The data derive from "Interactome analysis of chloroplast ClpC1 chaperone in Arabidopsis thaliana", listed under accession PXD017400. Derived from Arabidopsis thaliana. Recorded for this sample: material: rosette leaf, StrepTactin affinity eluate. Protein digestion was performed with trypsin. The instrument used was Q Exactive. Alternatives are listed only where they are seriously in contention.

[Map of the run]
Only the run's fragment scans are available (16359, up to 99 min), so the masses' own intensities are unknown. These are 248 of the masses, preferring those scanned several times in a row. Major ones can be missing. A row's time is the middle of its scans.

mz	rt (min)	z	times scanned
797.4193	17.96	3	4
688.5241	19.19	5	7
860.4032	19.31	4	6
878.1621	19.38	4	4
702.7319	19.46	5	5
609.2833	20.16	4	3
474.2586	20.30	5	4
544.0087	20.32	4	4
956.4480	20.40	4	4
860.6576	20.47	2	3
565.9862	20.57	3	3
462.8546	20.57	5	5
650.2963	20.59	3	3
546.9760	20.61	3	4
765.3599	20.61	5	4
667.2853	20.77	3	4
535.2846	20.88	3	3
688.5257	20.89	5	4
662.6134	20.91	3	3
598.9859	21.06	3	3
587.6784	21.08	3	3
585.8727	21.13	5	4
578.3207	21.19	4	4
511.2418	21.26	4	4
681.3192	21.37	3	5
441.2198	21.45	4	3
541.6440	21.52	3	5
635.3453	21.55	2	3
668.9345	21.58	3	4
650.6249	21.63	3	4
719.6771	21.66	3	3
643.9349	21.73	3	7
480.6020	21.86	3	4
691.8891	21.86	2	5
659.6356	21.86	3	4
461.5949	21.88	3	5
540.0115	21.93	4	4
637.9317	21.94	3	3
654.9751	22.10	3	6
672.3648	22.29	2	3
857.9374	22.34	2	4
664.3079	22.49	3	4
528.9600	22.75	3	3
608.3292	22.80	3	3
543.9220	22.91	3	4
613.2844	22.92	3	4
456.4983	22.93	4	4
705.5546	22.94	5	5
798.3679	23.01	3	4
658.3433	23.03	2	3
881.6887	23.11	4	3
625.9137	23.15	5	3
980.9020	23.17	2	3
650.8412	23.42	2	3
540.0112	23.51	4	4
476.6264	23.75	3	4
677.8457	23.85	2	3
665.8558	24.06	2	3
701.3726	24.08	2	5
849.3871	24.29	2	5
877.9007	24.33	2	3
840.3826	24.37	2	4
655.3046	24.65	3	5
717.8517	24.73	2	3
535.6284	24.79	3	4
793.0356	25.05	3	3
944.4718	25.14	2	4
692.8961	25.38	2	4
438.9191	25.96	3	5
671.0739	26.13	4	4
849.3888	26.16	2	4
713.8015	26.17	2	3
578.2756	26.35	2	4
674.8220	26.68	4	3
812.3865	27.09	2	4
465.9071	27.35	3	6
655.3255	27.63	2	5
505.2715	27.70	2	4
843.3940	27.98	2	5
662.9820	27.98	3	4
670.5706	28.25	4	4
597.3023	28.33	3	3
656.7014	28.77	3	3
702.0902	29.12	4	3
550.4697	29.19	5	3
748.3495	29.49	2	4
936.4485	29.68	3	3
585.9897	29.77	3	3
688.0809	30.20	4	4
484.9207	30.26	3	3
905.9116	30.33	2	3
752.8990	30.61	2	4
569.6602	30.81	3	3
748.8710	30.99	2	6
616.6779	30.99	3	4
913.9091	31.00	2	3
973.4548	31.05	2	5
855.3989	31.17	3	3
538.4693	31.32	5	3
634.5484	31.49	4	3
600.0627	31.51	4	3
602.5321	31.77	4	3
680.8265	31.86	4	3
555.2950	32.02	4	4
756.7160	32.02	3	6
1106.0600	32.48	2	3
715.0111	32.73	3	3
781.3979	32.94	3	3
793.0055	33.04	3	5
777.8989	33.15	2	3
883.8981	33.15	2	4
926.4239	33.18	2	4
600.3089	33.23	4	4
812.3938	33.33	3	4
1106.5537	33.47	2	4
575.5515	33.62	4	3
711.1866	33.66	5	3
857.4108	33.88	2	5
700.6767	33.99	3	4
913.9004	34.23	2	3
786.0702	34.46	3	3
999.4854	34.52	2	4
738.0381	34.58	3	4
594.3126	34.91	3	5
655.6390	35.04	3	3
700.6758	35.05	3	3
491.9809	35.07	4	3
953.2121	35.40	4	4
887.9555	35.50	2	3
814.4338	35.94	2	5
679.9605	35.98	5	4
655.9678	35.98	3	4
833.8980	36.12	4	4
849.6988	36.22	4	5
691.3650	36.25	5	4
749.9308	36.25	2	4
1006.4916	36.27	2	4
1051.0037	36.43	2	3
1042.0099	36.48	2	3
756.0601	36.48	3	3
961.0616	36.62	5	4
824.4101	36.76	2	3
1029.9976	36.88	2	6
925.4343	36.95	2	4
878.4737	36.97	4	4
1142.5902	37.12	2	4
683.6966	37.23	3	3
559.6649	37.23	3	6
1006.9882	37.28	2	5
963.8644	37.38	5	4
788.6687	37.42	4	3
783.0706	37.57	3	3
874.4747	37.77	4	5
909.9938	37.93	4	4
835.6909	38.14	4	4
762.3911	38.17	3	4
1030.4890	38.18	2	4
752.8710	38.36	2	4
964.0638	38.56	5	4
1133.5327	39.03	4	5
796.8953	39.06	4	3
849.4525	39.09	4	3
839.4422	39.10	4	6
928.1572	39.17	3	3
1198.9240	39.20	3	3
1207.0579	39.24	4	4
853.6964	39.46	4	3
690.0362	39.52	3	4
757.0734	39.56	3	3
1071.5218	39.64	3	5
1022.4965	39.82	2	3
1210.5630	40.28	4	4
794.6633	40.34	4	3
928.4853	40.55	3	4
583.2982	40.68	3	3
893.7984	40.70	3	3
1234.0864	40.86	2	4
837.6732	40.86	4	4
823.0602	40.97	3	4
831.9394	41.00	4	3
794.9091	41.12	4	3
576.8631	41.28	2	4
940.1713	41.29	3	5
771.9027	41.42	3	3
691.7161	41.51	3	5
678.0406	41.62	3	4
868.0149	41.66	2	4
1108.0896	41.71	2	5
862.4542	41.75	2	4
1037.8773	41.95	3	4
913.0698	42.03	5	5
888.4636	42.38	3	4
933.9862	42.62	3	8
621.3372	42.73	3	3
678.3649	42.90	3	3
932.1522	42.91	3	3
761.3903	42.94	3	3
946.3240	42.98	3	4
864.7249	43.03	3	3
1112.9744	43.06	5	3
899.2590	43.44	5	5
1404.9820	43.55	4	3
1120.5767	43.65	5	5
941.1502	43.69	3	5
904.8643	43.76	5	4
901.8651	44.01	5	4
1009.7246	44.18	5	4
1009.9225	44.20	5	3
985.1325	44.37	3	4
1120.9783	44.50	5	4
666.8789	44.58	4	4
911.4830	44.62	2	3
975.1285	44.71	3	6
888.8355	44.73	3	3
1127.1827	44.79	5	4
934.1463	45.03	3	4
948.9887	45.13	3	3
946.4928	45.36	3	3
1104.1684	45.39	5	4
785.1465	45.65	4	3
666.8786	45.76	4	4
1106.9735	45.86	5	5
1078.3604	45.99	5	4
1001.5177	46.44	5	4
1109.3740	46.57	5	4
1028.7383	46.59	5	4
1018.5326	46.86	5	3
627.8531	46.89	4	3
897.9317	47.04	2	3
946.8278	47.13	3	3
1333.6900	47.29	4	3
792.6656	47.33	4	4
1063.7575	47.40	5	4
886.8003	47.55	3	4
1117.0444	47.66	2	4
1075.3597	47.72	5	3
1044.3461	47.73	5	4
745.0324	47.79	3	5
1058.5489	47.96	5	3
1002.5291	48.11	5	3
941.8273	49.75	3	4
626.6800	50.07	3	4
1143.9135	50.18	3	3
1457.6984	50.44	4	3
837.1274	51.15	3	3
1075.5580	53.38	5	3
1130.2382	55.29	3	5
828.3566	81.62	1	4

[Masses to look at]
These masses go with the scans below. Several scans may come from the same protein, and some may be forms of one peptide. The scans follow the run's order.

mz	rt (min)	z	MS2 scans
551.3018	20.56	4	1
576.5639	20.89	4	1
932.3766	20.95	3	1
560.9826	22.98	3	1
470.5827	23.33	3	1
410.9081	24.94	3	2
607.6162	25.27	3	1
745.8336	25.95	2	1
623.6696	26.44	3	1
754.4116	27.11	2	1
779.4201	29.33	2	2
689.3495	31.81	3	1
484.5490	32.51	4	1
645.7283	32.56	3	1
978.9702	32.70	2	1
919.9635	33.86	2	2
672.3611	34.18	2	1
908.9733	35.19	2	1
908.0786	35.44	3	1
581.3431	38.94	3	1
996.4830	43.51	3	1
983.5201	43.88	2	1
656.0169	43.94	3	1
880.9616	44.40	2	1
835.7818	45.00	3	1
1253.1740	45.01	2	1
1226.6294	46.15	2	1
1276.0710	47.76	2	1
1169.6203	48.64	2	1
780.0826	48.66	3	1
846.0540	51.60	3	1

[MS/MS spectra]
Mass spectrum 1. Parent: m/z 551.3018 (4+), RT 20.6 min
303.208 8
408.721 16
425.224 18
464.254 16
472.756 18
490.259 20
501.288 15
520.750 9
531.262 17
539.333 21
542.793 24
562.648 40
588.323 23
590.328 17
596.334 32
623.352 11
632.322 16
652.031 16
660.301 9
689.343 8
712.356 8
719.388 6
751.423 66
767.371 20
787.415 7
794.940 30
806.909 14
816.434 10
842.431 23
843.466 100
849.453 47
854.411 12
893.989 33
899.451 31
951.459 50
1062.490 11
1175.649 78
Interpretation: NVTTTPSPTKPTKPETFISR (prob. 0.90)
Protein: Acetolactate synthase, chloroplastic (ALS, P17597)
Peaks accounted for:
  623.352 y5
  849.453 y7
  425.224 y7^2
  1175.649 y10
  588.323 y10^2
  751.423 y13^2
  501.288 y13^3
  794.940 y14^2
  843.466 y15^2
  562.648 y15^3
  893.989 y16^2
  596.334 y16^3
  899.451 b9

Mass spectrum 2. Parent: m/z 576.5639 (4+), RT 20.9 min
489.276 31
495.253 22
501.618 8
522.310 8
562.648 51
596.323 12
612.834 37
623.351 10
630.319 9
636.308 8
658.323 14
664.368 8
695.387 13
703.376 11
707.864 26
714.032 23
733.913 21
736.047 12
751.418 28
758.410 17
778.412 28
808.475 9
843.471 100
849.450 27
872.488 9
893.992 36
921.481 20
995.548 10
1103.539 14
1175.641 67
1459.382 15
Against scan 1, the neutral mass is about 101.05 Da heavier. Shared peaks include that scan's y5, y7, y10, y13^2, y15^2, y15^3, y16^2 and y16^3.
Interpretation: TNVTTTPSPTKPTKPETFISR (prob. 0.90)
Protein: Acetolactate synthase, chloroplastic (ALS, P17597)
Peaks accounted for:
  522.310 y4
  623.351 y5
  849.450 y7
  489.276 y8^2
  1175.641 y10
  751.418 y13^2
  843.471 y15^2
  562.648 y15^3
  893.992 y16^2
  596.323 y16^3

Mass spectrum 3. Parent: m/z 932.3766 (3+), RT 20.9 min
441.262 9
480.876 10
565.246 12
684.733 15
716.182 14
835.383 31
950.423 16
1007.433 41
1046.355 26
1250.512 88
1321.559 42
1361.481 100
Interpretation: YHEEGDDAEEGEIAGGEGDGNVDESSK (prob. 0.90)
Protein: Eukaryotic translation initiation factor 4E-1 (EIF4E1, O23252)
Peaks accounted for:
  565.246 y5
  835.383 y8
  950.423 y9
  1007.433 y10
  1250.512 y13
  1321.559 y14
  1046.355 b9
  1361.481 b12

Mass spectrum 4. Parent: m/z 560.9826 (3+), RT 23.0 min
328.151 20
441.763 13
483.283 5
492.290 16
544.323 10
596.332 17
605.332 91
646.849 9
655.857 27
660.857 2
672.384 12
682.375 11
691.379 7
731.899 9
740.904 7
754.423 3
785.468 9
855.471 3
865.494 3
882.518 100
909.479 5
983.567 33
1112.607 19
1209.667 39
Interpretation: SLVATPETPLQSRPGK (prob. 0.99)
Protein: Protein SWOLLEN 1 (SWO1, F4JP43)
Peaks accounted for:
  544.323 y5
  672.384 y6
  785.468 y7
  882.518 y8
  441.763 y8^2
  983.567 y9
  492.290 y9^2
  1112.607 y10
  1209.667 y11
  605.332 y11^2
  655.857 y12^2
  691.379 y13^2
  740.904 y14^2
  865.494 y8-NH3
  483.283 y9-H2O^2
  596.332 y11-H2O^2
  646.849 y12-H2O^2
  731.899 y14-H2O^2
  682.375 b13-NH3^2
  328.151 TPE internal

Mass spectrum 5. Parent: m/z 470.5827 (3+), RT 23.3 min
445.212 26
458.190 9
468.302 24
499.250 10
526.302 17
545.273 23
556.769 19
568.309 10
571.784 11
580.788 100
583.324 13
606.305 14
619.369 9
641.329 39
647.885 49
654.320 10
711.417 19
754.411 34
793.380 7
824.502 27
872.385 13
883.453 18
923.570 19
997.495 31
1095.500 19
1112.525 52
Interpretation: VVVDNELDLEHK (prob. 0.99)
Protein: Probable plastid-lipid-associated protein 10, chloroplastic (PAP10, Q8W4F1)
Peaks accounted for:
  526.302 y4
  641.329 y5
  754.411 y6
  883.453 y7
  997.495 y8
  499.250 y8^2
  1112.525 y9
  556.769 y9^2
  606.305 y10^2
  1095.500 y9-NH3
  458.190 VDNE internal
Probably mixed in: IGAGSVVLKDVPPR, charge 3, m/z 469.95; its peaks: y5 583.324, y6 711.417, y7 824.502, y8 923.570

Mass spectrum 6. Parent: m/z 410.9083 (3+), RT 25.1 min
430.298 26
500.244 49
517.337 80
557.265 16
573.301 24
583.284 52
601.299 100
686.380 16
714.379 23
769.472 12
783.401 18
Interpretation: VRDETLSLLGK (prob. 0.90)
Protein: ATP-dependent Clp protease ATP-binding subunit CLPT1, chloroplastic (CLPT1, Q93WL3)
Peaks accounted for:
  430.298 y4
  517.337 y5
  500.244 b4
  601.299 b5
  714.379 b6
  583.284 b5-H2O
  783.401 b7-H2O
  573.301 a5
  686.380 a6

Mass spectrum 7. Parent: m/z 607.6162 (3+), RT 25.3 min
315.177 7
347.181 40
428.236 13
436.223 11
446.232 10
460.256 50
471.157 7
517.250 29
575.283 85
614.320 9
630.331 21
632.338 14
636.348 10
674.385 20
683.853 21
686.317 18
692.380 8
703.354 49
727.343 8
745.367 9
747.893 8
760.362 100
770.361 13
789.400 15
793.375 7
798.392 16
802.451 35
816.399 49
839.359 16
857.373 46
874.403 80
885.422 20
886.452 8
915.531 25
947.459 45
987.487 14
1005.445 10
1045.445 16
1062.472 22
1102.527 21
Interpretation: AMKDAIEGMNGQDLDGR (prob. 0.99)
Protein: Glycine-rich RNA-binding protein 7 (RBG7, Q03250)
Peaks accounted for:
  460.256 y4
  575.283 y5
  760.362 y7
  874.403 y8
  1005.445 y9
  1062.472 y10
  517.250 b5
  630.331 b6
  816.399 b8
  686.317 y6-NH3
  857.373 y8-NH3
  1045.445 y10-NH3
  798.392 b8-H2O

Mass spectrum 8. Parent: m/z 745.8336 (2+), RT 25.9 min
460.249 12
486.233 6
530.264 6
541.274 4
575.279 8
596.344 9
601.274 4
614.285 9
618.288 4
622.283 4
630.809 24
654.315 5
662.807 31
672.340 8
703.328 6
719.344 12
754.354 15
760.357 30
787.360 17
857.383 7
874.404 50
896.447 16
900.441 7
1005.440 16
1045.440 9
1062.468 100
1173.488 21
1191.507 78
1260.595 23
Compared with scan 7, this peptide measures about 330.17 Da lighter. The peaks in common include scan 7's y4, y5, y7, y8, y9 and y10.
Interpretation: DAIEGMNGQDLDGR (prob. 0.99)
Protein: Glycine-rich RNA-binding protein 7 (RBG7, Q03250)
Peaks accounted for:
  460.249 y4
  575.279 y5
  703.328 y6
  760.357 y7
  874.404 y8
  1005.440 y9
  1062.468 y10
  1191.507 y11
  857.383 y8-NH3
  1045.440 y10-NH3
  1173.488 y11-H2O

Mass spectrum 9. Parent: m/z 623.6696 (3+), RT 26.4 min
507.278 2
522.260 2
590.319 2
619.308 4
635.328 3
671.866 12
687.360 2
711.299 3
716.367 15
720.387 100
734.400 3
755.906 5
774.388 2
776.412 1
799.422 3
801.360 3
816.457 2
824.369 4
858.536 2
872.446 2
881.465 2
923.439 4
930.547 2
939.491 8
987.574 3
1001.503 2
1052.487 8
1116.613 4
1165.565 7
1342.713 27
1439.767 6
Interpretation: ATVSAPPEEEEIVELKK (prob. 0.90)
Protein: Small ribosomal subunit protein uS9c (RPS9, Q9XJ27)
Peaks accounted for:
  858.536 y7
  987.574 y8
  1116.613 y9
  1342.713 y11
  671.866 y11^2
  1439.767 y12
  720.387 y12^2
  755.906 y13^2
  799.422 y14^2

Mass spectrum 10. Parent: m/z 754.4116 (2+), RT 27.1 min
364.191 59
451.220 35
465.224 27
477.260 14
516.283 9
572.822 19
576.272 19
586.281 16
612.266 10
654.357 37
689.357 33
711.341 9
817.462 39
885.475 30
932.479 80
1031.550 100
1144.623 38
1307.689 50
Interpretation: TVYLVDKLTADNR (prob. 0.99)
Protein: LIM domain-containing protein WLIM1 (WLIM1, Q94JX5)
Peaks accounted for:
  576.272 y5
  689.357 y6
  817.462 y7
  932.479 y8
  1031.550 y9
  516.283 y9^2
  1144.623 y10
  572.822 y10^2
  1307.689 y11
  654.357 y11^2
  364.191 b3

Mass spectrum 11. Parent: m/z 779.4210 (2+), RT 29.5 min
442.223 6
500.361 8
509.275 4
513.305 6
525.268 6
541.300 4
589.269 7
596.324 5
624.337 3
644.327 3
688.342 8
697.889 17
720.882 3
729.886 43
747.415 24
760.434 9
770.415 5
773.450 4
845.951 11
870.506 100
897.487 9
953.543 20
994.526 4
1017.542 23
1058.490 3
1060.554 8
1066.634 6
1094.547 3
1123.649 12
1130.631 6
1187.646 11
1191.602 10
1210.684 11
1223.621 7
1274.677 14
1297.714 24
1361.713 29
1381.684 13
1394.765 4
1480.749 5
Interpretation: VPSSGLM[Oxidation]PASDVLIR (prob. 0.99)
Protein: ATP-dependent Clp protease proteolytic subunit-related protein 3, chloroplastic (CLPR3, Q8L770)
Peaks accounted for:
  500.361 y4
  773.450 y7
  870.506 y8
  1017.542 y9
  509.275 y9^2
  1130.631 y10
  1187.646 y11
  1274.677 y12
  1361.713 y13
  729.886 y14^2
  541.300 b6
  688.342 b7
  1058.490 b11
  953.543 y9-CH4SO
  1066.634 y10-CH4SO
  1123.649 y11-CH4SO
  1210.684 y12-CH4SO
  1297.714 y13-CH4SO
  1394.765 y14-CH4SO
  697.889 y14-CH4SO^2
  720.882 y14-H2O^2
  624.337 b7-CH4SO
  513.305 a6
  770.415 p-H2O^2
  589.269 PSSGLM[Oxidation] internal

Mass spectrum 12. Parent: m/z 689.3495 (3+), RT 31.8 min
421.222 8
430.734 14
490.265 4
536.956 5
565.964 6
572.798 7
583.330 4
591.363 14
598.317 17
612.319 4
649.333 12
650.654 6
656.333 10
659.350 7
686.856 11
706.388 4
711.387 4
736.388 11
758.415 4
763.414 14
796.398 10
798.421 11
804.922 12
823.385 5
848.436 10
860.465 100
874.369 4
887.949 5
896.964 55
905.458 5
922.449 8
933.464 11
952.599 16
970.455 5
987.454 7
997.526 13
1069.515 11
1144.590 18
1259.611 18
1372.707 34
Interpretation: VC[Propionamide]PSHVLDFHPGDAFVVR (prob. 0.75)
Protein: Beta carbonic anhydrase 2, chloroplastic (BCA2, P42737), if the peptide is right
Peaks accounted for:
  591.363 y5
  706.388 y6
  763.414 y7
  860.465 y8
  430.734 y8^2
  997.526 y9
  1144.590 y10
  572.798 y10^2
  1259.611 y11
  1372.707 y12
  686.856 y12^2
  736.388 y13^2
  804.922 y14^2
  848.436 y15^2
  896.964 y16^2
  922.449 b8
  1069.515 b9
  490.265 y9-H2O^2
  796.398 y14-NH3^2
  887.949 y16-H2O^2
  421.222 PSHV internal
  649.333 PSHVLD internal

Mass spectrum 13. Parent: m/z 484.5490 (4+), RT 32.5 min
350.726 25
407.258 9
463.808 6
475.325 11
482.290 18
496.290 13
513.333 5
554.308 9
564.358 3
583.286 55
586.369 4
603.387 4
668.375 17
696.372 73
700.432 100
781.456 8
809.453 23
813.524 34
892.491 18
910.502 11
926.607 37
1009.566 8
Interpretation: AERPELLTVILPQSLKK (prob. 0.99)
Protein: hypothetical protein (AT9943_LOCUS9372, A0A7G2EHY1)
Peaks accounted for:
  475.325 y4
  603.387 y5
  700.432 y6
  350.726 y6^2
  813.524 y7
  407.258 y7^2
  926.607 y8
  463.808 y8^2
  513.333 y9^2
  583.286 b5
  696.372 b6
  809.453 b7
  910.502 b8
  1009.566 b9
  892.491 b8-H2O
  496.290 b9-H2O^2
  668.375 a6
  781.456 a7

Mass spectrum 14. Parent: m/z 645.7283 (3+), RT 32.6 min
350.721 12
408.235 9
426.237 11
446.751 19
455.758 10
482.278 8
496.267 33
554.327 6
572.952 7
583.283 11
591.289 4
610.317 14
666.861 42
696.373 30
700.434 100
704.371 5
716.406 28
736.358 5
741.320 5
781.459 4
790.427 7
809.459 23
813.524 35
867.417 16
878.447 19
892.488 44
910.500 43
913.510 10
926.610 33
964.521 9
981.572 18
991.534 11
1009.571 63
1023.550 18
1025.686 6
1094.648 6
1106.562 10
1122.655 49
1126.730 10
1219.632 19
The same neutral mass as scan 13, at another charge and at about the same time. Recurring here: that scan's b6, b7, b8, b9, y6, y6^2, y7 and y8.
Interpretation: AERPELLTVILPQSLKK (prob. 0.90)
Protein: hypothetical protein (AT9943_LOCUS9372, A0A7G2EHY1)
Peaks accounted for:
  700.434 y6
  350.721 y6^2
  813.524 y7
  926.610 y8
  1025.686 y9
  1126.730 y10
  583.283 b5
  696.373 b6
  809.459 b7
  910.500 b8
  455.758 b8^2
  1009.571 b9
  1122.655 b10
  892.488 b8-H2O
  446.751 b8-H2O^2
  781.459 a7
  981.572 a9
  426.237 LPQS internal

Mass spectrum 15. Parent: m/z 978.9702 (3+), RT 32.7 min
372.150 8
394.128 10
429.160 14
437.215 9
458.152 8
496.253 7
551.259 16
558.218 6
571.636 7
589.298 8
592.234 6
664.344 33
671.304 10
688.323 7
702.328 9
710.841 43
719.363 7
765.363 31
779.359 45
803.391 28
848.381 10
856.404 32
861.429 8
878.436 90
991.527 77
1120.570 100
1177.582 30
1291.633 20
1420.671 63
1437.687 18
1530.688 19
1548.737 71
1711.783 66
Interpretation: none found

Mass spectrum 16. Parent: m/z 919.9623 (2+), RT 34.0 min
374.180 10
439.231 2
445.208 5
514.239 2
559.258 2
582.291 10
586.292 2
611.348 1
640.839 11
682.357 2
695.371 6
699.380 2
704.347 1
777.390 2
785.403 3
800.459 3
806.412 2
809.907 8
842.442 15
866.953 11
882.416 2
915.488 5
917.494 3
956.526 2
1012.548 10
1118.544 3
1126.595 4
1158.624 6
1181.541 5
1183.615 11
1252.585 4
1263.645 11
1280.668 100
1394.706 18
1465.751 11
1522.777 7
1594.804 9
Interpretation: MIEANPGNGIFLSNYAK (prob. 0.99)
Protein: Tetratricopeptide repeat (TPR)-like superfamily protein (At5g20190, F4K464)
Peaks accounted for:
  582.291 y5
  695.371 y6
  842.442 y7
  1012.548 y9
  1126.595 y10
  1183.615 y11
  1280.668 y12
  640.839 y12^2
  1394.706 y13
  1465.751 y14
  1594.804 y15
  374.180 b3
  445.208 b4
  559.258 b5
  1263.645 y12-NH3
  439.231 PGNGI internal

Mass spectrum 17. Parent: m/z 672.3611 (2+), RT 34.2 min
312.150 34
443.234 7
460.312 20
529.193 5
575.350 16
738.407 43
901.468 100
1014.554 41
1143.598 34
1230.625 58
Interpretation: LSEIYYDSLLK (prob. 0.99)
Protein: Haloacid dehalogenase-like hydrolase superfamily protein (A0A097PQ70)
Peaks accounted for:
  460.312 y4
  738.407 y6
  901.468 y7
  1014.554 y8
  1143.598 y9
  1230.625 y10
  529.193 YYDS internal

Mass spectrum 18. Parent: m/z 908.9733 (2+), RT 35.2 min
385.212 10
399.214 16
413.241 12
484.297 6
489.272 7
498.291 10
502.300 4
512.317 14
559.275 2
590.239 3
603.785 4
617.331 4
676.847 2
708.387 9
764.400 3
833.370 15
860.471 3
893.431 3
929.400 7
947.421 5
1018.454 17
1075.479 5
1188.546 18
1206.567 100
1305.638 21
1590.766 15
Interpretation: IIADVVPSEEFDKNAGI (prob. 0.99)
Protein: ATP-dependent Clp protease proteolytic subunit-related protein 3, chloroplastic (CLPR3, Q8L770)
Peaks accounted for:
  502.300 y5
  617.331 y6
  764.400 y7
  893.431 y8
  1206.567 y11
  603.785 y11^2
  1305.638 y12
  1590.766 y15
  413.241 b4
  512.317 b5
  1188.546 y11-H2O
  385.212 ADVV internal

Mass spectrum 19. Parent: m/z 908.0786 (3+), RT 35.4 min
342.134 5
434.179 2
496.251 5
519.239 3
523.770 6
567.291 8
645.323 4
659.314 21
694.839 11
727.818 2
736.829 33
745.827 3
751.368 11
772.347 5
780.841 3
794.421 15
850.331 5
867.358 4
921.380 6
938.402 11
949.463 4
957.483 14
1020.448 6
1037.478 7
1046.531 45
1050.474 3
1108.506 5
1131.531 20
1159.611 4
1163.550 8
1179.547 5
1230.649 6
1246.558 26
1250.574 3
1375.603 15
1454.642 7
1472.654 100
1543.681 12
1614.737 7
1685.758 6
Interpretation: AENYFNQAVAAAPEDC[Propionamide]YVQASYAR (prob. 0.90)
Protein: Tetratricopeptide repeat (TPR)-like superfamily protein (At5g20190, F4K464)
Peaks accounted for:
  496.251 y4
  567.291 y5
  794.421 y7
  957.483 y8
  1131.531 y9
  1246.558 y10
  1375.603 y11
  1472.654 y12
  736.829 y12^2
  1543.681 y13
  772.347 y13^2
  1614.737 y14
  1685.758 y15
  867.358 b7
  938.402 b8
  1037.478 b9
  1108.506 b10
  1179.547 b11
  1250.574 b12
  1454.642 y12-H2O
  727.818 y12-H2O^2
  850.331 b7-NH3
  921.380 b8-NH3
  1020.448 b9-NH3
  342.134 PED internal

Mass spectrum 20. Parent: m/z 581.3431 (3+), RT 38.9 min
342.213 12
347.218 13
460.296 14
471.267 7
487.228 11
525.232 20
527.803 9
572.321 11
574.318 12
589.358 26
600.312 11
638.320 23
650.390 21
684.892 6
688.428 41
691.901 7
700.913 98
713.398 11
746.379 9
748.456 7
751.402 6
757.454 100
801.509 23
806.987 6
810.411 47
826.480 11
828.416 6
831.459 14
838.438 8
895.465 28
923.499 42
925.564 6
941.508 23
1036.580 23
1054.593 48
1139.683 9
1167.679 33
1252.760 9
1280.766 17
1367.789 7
Interpretation: EVITNRDILVELLSK (prob. 0.99)
Protein: ATP-dependent Clp protease proteolytic subunit-related protein 3, chloroplastic (CLPR3, Q8L770)
Peaks accounted for:
  589.358 y5
  688.428 y6
  801.509 y7
  650.390 y11^2
  700.913 y12^2
  757.454 y13^2
  806.987 y14^2
  713.398 b6
  941.508 b8
  1054.593 b9
  527.803 b9^2
  691.901 y12-H2O^2
  748.456 y13-H2O^2
  810.411 b7-H2O
  923.499 b8-H2O
  1036.580 b9-H2O
  487.228 TNRD internal
Probably mixed in: FALSPTEVGSLISM[Oxidation]GSK, charge 3, m/z 580.64; its peaks: y6 638.320, b7 746.379, y7 751.402, y8 838.438, y9 895.465

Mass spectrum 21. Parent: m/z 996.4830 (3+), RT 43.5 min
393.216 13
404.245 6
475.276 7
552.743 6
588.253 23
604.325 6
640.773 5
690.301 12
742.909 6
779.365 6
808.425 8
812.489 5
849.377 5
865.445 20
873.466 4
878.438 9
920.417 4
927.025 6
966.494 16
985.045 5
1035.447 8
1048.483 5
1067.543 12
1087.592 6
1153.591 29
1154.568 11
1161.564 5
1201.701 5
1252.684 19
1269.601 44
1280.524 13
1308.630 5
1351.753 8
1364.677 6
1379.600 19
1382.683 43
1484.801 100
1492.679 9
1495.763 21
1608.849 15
Interpretation: NM[Oxidation]ITGTSQADC[Propionamide]AVLIIDSTTGGFEAGISK (prob. 0.75)
Protein: Elongation factor 1-alpha 1 (A1, P0DH99), if the peptide is right
Peaks accounted for:
  404.245 y4
  604.325 y6
  808.425 y8
  865.445 y9
  966.494 y10
  1067.543 y11
  1154.568 y12
  1269.601 y13
  1382.683 y14
  1495.763 y15
  1608.849 y16
  849.377 b8
  920.417 b9
  1035.447 b10
  1280.524 b12
  1379.600 b13
  1492.679 b14
  1364.677 y14-H2O

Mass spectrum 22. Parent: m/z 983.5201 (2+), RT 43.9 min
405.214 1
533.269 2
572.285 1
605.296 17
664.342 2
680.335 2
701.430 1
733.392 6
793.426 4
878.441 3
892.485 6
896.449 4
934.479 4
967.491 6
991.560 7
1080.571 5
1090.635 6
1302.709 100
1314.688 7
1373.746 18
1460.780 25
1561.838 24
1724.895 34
Interpretation: LQYTSAPDVVVLFEAASR (prob. 0.99)
Protein: Probable plastid-lipid-associated protein 10, chloroplastic (PAP10, Q8W4F1)
Peaks accounted for:
  533.269 y5
  680.335 y6
  793.426 y7
  892.485 y8
  991.560 y9
  1090.635 y10
  1302.709 y12
  1373.746 y13
  1460.780 y14
  1561.838 y15
  1724.895 y16
  405.214 b3
  664.342 b6

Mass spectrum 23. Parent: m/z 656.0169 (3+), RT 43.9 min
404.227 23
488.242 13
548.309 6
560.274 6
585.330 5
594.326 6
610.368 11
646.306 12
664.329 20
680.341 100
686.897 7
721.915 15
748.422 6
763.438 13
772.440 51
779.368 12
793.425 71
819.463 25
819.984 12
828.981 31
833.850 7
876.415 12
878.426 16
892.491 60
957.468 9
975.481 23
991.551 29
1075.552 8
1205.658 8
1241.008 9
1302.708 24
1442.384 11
Same neutral mass as scan 22, at another charge and at about the same time. Shared peaks include that scan's b6, y6, y7, y8, y9 and y12.
Interpretation: LQYTSAPDVVVLFEAASR (prob. 0.90)
Protein: Probable plastid-lipid-associated protein 10, chloroplastic (PAP10, Q8W4F1)
Peaks accounted for:
  404.227 y4
  680.341 y6
  793.425 y7
  892.491 y8
  991.551 y9
  1205.658 y11
  1302.708 y12
  664.329 b6
  876.415 b8
  975.481 b9
  594.326 y11-H2O^2
  957.468 b9-H2O

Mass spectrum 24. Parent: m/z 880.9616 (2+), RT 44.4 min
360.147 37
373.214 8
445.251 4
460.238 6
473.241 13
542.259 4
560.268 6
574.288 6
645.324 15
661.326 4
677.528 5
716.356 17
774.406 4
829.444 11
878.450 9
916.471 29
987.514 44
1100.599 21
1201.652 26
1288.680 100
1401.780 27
Interpretation: DPFLSTLASIAANSPEK (prob. 0.99)
Protein: ATP-dependent Clp protease proteolytic subunit-related protein 3, chloroplastic (CLPR3, Q8L770)
Peaks accounted for:
  373.214 y3
  460.238 y4
  574.288 y5
  645.324 y6
  716.356 y7
  829.444 y8
  916.471 y9
  987.514 y10
  1100.599 y11
  1201.652 y12
  1288.680 y13
  1401.780 y14
  473.241 b4
  560.268 b5
  661.326 b6
  774.406 b7
  542.259 b5-H2O

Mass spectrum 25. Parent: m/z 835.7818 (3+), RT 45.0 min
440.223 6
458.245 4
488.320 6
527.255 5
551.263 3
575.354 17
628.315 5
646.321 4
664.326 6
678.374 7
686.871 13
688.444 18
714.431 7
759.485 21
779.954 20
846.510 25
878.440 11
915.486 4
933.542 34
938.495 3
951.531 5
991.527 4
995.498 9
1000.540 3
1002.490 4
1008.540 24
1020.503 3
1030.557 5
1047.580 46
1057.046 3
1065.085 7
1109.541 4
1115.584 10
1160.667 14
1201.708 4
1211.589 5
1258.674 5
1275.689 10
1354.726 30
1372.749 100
Interpretation: AFGSLSTPTASLPDLNSSALSSILR (prob. 0.99)
Protein: Protein SWOLLEN 1 (SWO1, F4JP43)
Peaks accounted for:
  488.320 y4
  575.354 y5
  688.444 y6
  759.485 y7
  846.510 y8
  933.542 y9
  1047.580 y10
  1160.667 y11
  1275.689 y12
  1372.749 y13
  686.871 y13^2
  664.326 b7
  1020.503 b11
  1030.557 y10-NH3
  1258.674 y12-NH3
  1354.726 y13-H2O
  678.374 y13-NH3^2
  458.245 b5-H2O
  646.321 b7-H2O
  1002.490 b11-H2O

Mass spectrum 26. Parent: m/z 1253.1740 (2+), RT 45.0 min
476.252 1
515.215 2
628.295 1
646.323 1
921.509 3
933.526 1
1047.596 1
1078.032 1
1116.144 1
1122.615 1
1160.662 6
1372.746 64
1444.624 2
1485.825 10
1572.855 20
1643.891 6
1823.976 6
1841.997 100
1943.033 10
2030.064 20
The same neutral mass as scan 25, at another charge and at about the same time. Recurring here: that scan's y9, y10, y11 and y13.
Interpretation: AFGSLSTPTASLPDLNSSALSSILR (prob. 0.90)
Protein: Protein SWOLLEN 1 (SWO1, F4JP43)
Peaks accounted for:
  933.526 y9
  1047.596 y10
  1160.662 y11
  1372.746 y13
  1485.825 y14
  1572.855 y15
  1643.891 y16
  1841.997 y18
  921.509 y18^2
  1943.033 y19
  2030.064 y20
  476.252 b5
  1823.976 y18-H2O
  646.323 b7-H2O

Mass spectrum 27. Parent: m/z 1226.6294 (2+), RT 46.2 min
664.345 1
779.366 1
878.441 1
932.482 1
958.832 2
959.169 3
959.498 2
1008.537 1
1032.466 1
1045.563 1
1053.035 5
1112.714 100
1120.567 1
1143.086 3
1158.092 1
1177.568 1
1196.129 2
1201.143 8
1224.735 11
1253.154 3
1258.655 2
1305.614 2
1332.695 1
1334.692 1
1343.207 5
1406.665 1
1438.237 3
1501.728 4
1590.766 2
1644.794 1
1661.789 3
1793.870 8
Interpretation: no peptide assigned

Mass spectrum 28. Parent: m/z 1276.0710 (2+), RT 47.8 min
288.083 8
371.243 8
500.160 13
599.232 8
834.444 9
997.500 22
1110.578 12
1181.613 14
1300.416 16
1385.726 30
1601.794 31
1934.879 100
Interpretation: DDGETVGM[Oxidation]ESEGFAIYDSLMQLK (prob. 0.90)
Protein: ATP-dependent Clp protease proteolytic subunit-related protein 3, chloroplastic (CLPR3, Q8L770)
Peaks accounted for:
  834.444 y7
  997.500 y8
  1110.578 y9
  1181.613 y10
  1385.726 y12
  1601.794 y14
  1934.879 y17
  288.083 b3
  500.160 b5-H2O
  599.232 b6-H2O

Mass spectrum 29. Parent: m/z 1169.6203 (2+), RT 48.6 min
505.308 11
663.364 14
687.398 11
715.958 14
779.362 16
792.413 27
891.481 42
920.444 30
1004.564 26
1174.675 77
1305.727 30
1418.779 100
Interpretation: YPSTGTEAILMGILVEGTSTVAK (prob. 0.90)
Protein: ATP-dependent Clp protease ATP-binding subunit CLPT1, chloroplastic (CLPT1, Q93WL3)
Peaks accounted for:
  663.364 y7
  792.413 y8
  891.481 y9
  1004.564 y10
  1174.675 y12
  1305.727 y13
  1418.779 y14
  920.444 b9

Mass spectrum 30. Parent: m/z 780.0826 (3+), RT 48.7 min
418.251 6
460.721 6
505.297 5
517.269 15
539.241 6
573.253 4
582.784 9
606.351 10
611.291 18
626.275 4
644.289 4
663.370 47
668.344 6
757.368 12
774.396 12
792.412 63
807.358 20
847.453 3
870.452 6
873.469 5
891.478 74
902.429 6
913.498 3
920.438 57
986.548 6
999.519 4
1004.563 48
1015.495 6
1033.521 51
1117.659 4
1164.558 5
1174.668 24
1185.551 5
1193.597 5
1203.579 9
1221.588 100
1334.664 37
Same neutral mass as scan 29, in a different charge state and at about the same time. Shared peaks include scan 29's b9, y7, y8, y9, y10 and y12.
Interpretation: YPSTGTEAILMGILVEGTSTVAK (prob. 0.95)
Protein: ATP-dependent Clp protease ATP-binding subunit CLPT1, chloroplastic (CLPT1, Q93WL3)
Peaks accounted for:
  505.297 y5
  606.351 y6
  663.370 y7
  792.412 y8
  891.478 y9
  1004.563 y10
  1117.659 y11
  1174.668 y12
  807.358 b8
  920.438 b9
  1033.521 b10
  1164.558 b11
  1221.588 b12
  1334.664 b13
  873.469 y9-H2O
  986.548 y10-H2O
  902.429 b9-H2O
  1015.495 b10-H2O
  1203.579 b12-H2O
  1193.597 a12
  774.396 p-NH3^3
  573.253 PSTGTE internal

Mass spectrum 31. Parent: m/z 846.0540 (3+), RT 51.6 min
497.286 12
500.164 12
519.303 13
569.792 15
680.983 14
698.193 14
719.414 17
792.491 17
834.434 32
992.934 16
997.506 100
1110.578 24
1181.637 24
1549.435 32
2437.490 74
Interpretation: DDGETVGMESEGFAIYDSLMQLK selected as M+1 (prob. 0.90)
Protein: ATP-dependent Clp protease proteolytic subunit-related protein 3, chloroplastic (CLPR3, Q8L770)
Peaks accounted for:
  519.303 y4
  719.414 y6
  834.434 y7
  997.506 y8
  1110.578 y9
  1181.637 y10
  500.164 b5-H2O

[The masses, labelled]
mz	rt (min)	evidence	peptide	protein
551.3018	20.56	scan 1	NVTTTPSPTKPTKPETFISR	ALS
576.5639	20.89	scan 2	TNVTTTPSPTKPTKPETFISR	ALS
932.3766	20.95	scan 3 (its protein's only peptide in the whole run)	YHEEGDDAEEGEIAGGEGDGNVDESSK	EIF4E1 (rests on one peptide)
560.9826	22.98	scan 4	SLVATPETPLQSRPGK	SWO1
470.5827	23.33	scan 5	VVVDNELDLEHK	PAP10
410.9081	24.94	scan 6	VRDETLSLLGK	CLPT1
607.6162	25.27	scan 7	AMKDAIEGMNGQDLDGR	RBG7
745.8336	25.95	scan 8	DAIEGMNGQDLDGR	RBG7
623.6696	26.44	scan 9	ATVSAPPEEEEIVELKK	RPS9
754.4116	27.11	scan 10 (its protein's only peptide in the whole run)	TVYLVDKLTADNR	WLIM1 (rests on one peptide)
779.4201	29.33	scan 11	VPSSGLM[Oxidation]PASDVLIR	CLPR3
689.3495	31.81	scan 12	VC[Propionamide]PSHVLDFHPGDAFVVR (uncertain)	BCA2, if the peptide is right
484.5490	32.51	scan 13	AERPELLTVILPQSLKK	hypothetical protein (A0A7G2EHY1)
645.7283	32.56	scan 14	AERPELLTVILPQSLKK	hypothetical protein (A0A7G2EHY1)
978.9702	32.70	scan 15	no label	-
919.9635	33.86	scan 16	MIEANPGNGIFLSNYAK	Tetratricopeptide repeat (TPR)-like superfamily protein (F4K464)
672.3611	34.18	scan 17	LSEIYYDSLLK	Haloacid dehalogenase-like hydrolase superfamily protein (A0A097PQ70)
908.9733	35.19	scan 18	IIADVVPSEEFDKNAGI	CLPR3
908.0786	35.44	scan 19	AENYFNQAVAAAPEDC[Propionamide]YVQASYAR	Tetratricopeptide repeat (TPR)-like superfamily protein (F4K464)
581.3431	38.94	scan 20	EVITNRDILVELLSK	CLPR3
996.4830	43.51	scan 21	NM[Oxidation]ITGTSQADC[Propionamide]AVLIIDSTTGGFEAGISK (uncertain)	A1, if the peptide is right
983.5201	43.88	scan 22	LQYTSAPDVVVLFEAASR	PAP10
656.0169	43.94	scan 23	LQYTSAPDVVVLFEAASR	PAP10
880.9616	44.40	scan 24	DPFLSTLASIAANSPEK	CLPR3
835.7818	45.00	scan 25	AFGSLSTPTASLPDLNSSALSSILR	SWO1
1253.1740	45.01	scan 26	AFGSLSTPTASLPDLNSSALSSILR	SWO1
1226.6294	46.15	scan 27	no label	-
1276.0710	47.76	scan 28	DDGETVGM[Oxidation]ESEGFAIYDSLMQLK	CLPR3
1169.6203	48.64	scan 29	YPSTGTEAILMGILVEGTSTVAK	CLPT1
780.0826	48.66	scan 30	YPSTGTEAILMGILVEGTSTVAK	CLPT1
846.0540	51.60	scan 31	DDGETVGMESEGFAIYDSLMQLK selected as M+1	CLPR3

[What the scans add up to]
- Scans 1 and 2: 2 peptides of Acetolactate synthase, chloroplastic (ALS, P17597). These scans cover residues 70-90 of its 670 residues.
- Scans 4, 25 and 26: 2 peptides of Protein SWOLLEN 1 (SWO1, F4JP43). These scans cover residues 924-948 and 1008-1023 of its 2037 residues.
- Scans 5, 22 and 23: 2 peptides of Probable plastid-lipid-associated protein 10, chloroplastic (PAP10, Q8W4F1). These scans cover residues 52-63 and 115-132 of its 284 residues.
- Scans 6, 29 and 30: 2 peptides of ATP-dependent Clp protease ATP-binding subunit CLPT1, chloroplastic (CLPT1, Q93WL3). These scans cover residues 106-128 and 140-150 of its 238 residues.
- Scans 7 and 8: 2 peptides of Glycine-rich RNA-binding protein 7 (RBG7, Q03250). These scans cover residues 61-77 of its 176 residues.
- Scans 11, 18, 20, 24, 28 and 31: 5 peptides of ATP-dependent Clp protease proteolytic subunit-related protein 3, chloroplastic (CLPR3, Q8L770). These scans cover residues 59-75, 174-196, 238-252, 255-269 and 310-326 of its 330 residues.
- Scans 16 and 19: 2 peptides of Tetratricopeptide repeat (TPR)-like superfamily protein (At5g20190, F4K464). These scans cover residues 163-179 and 226-249 of its 290 residues.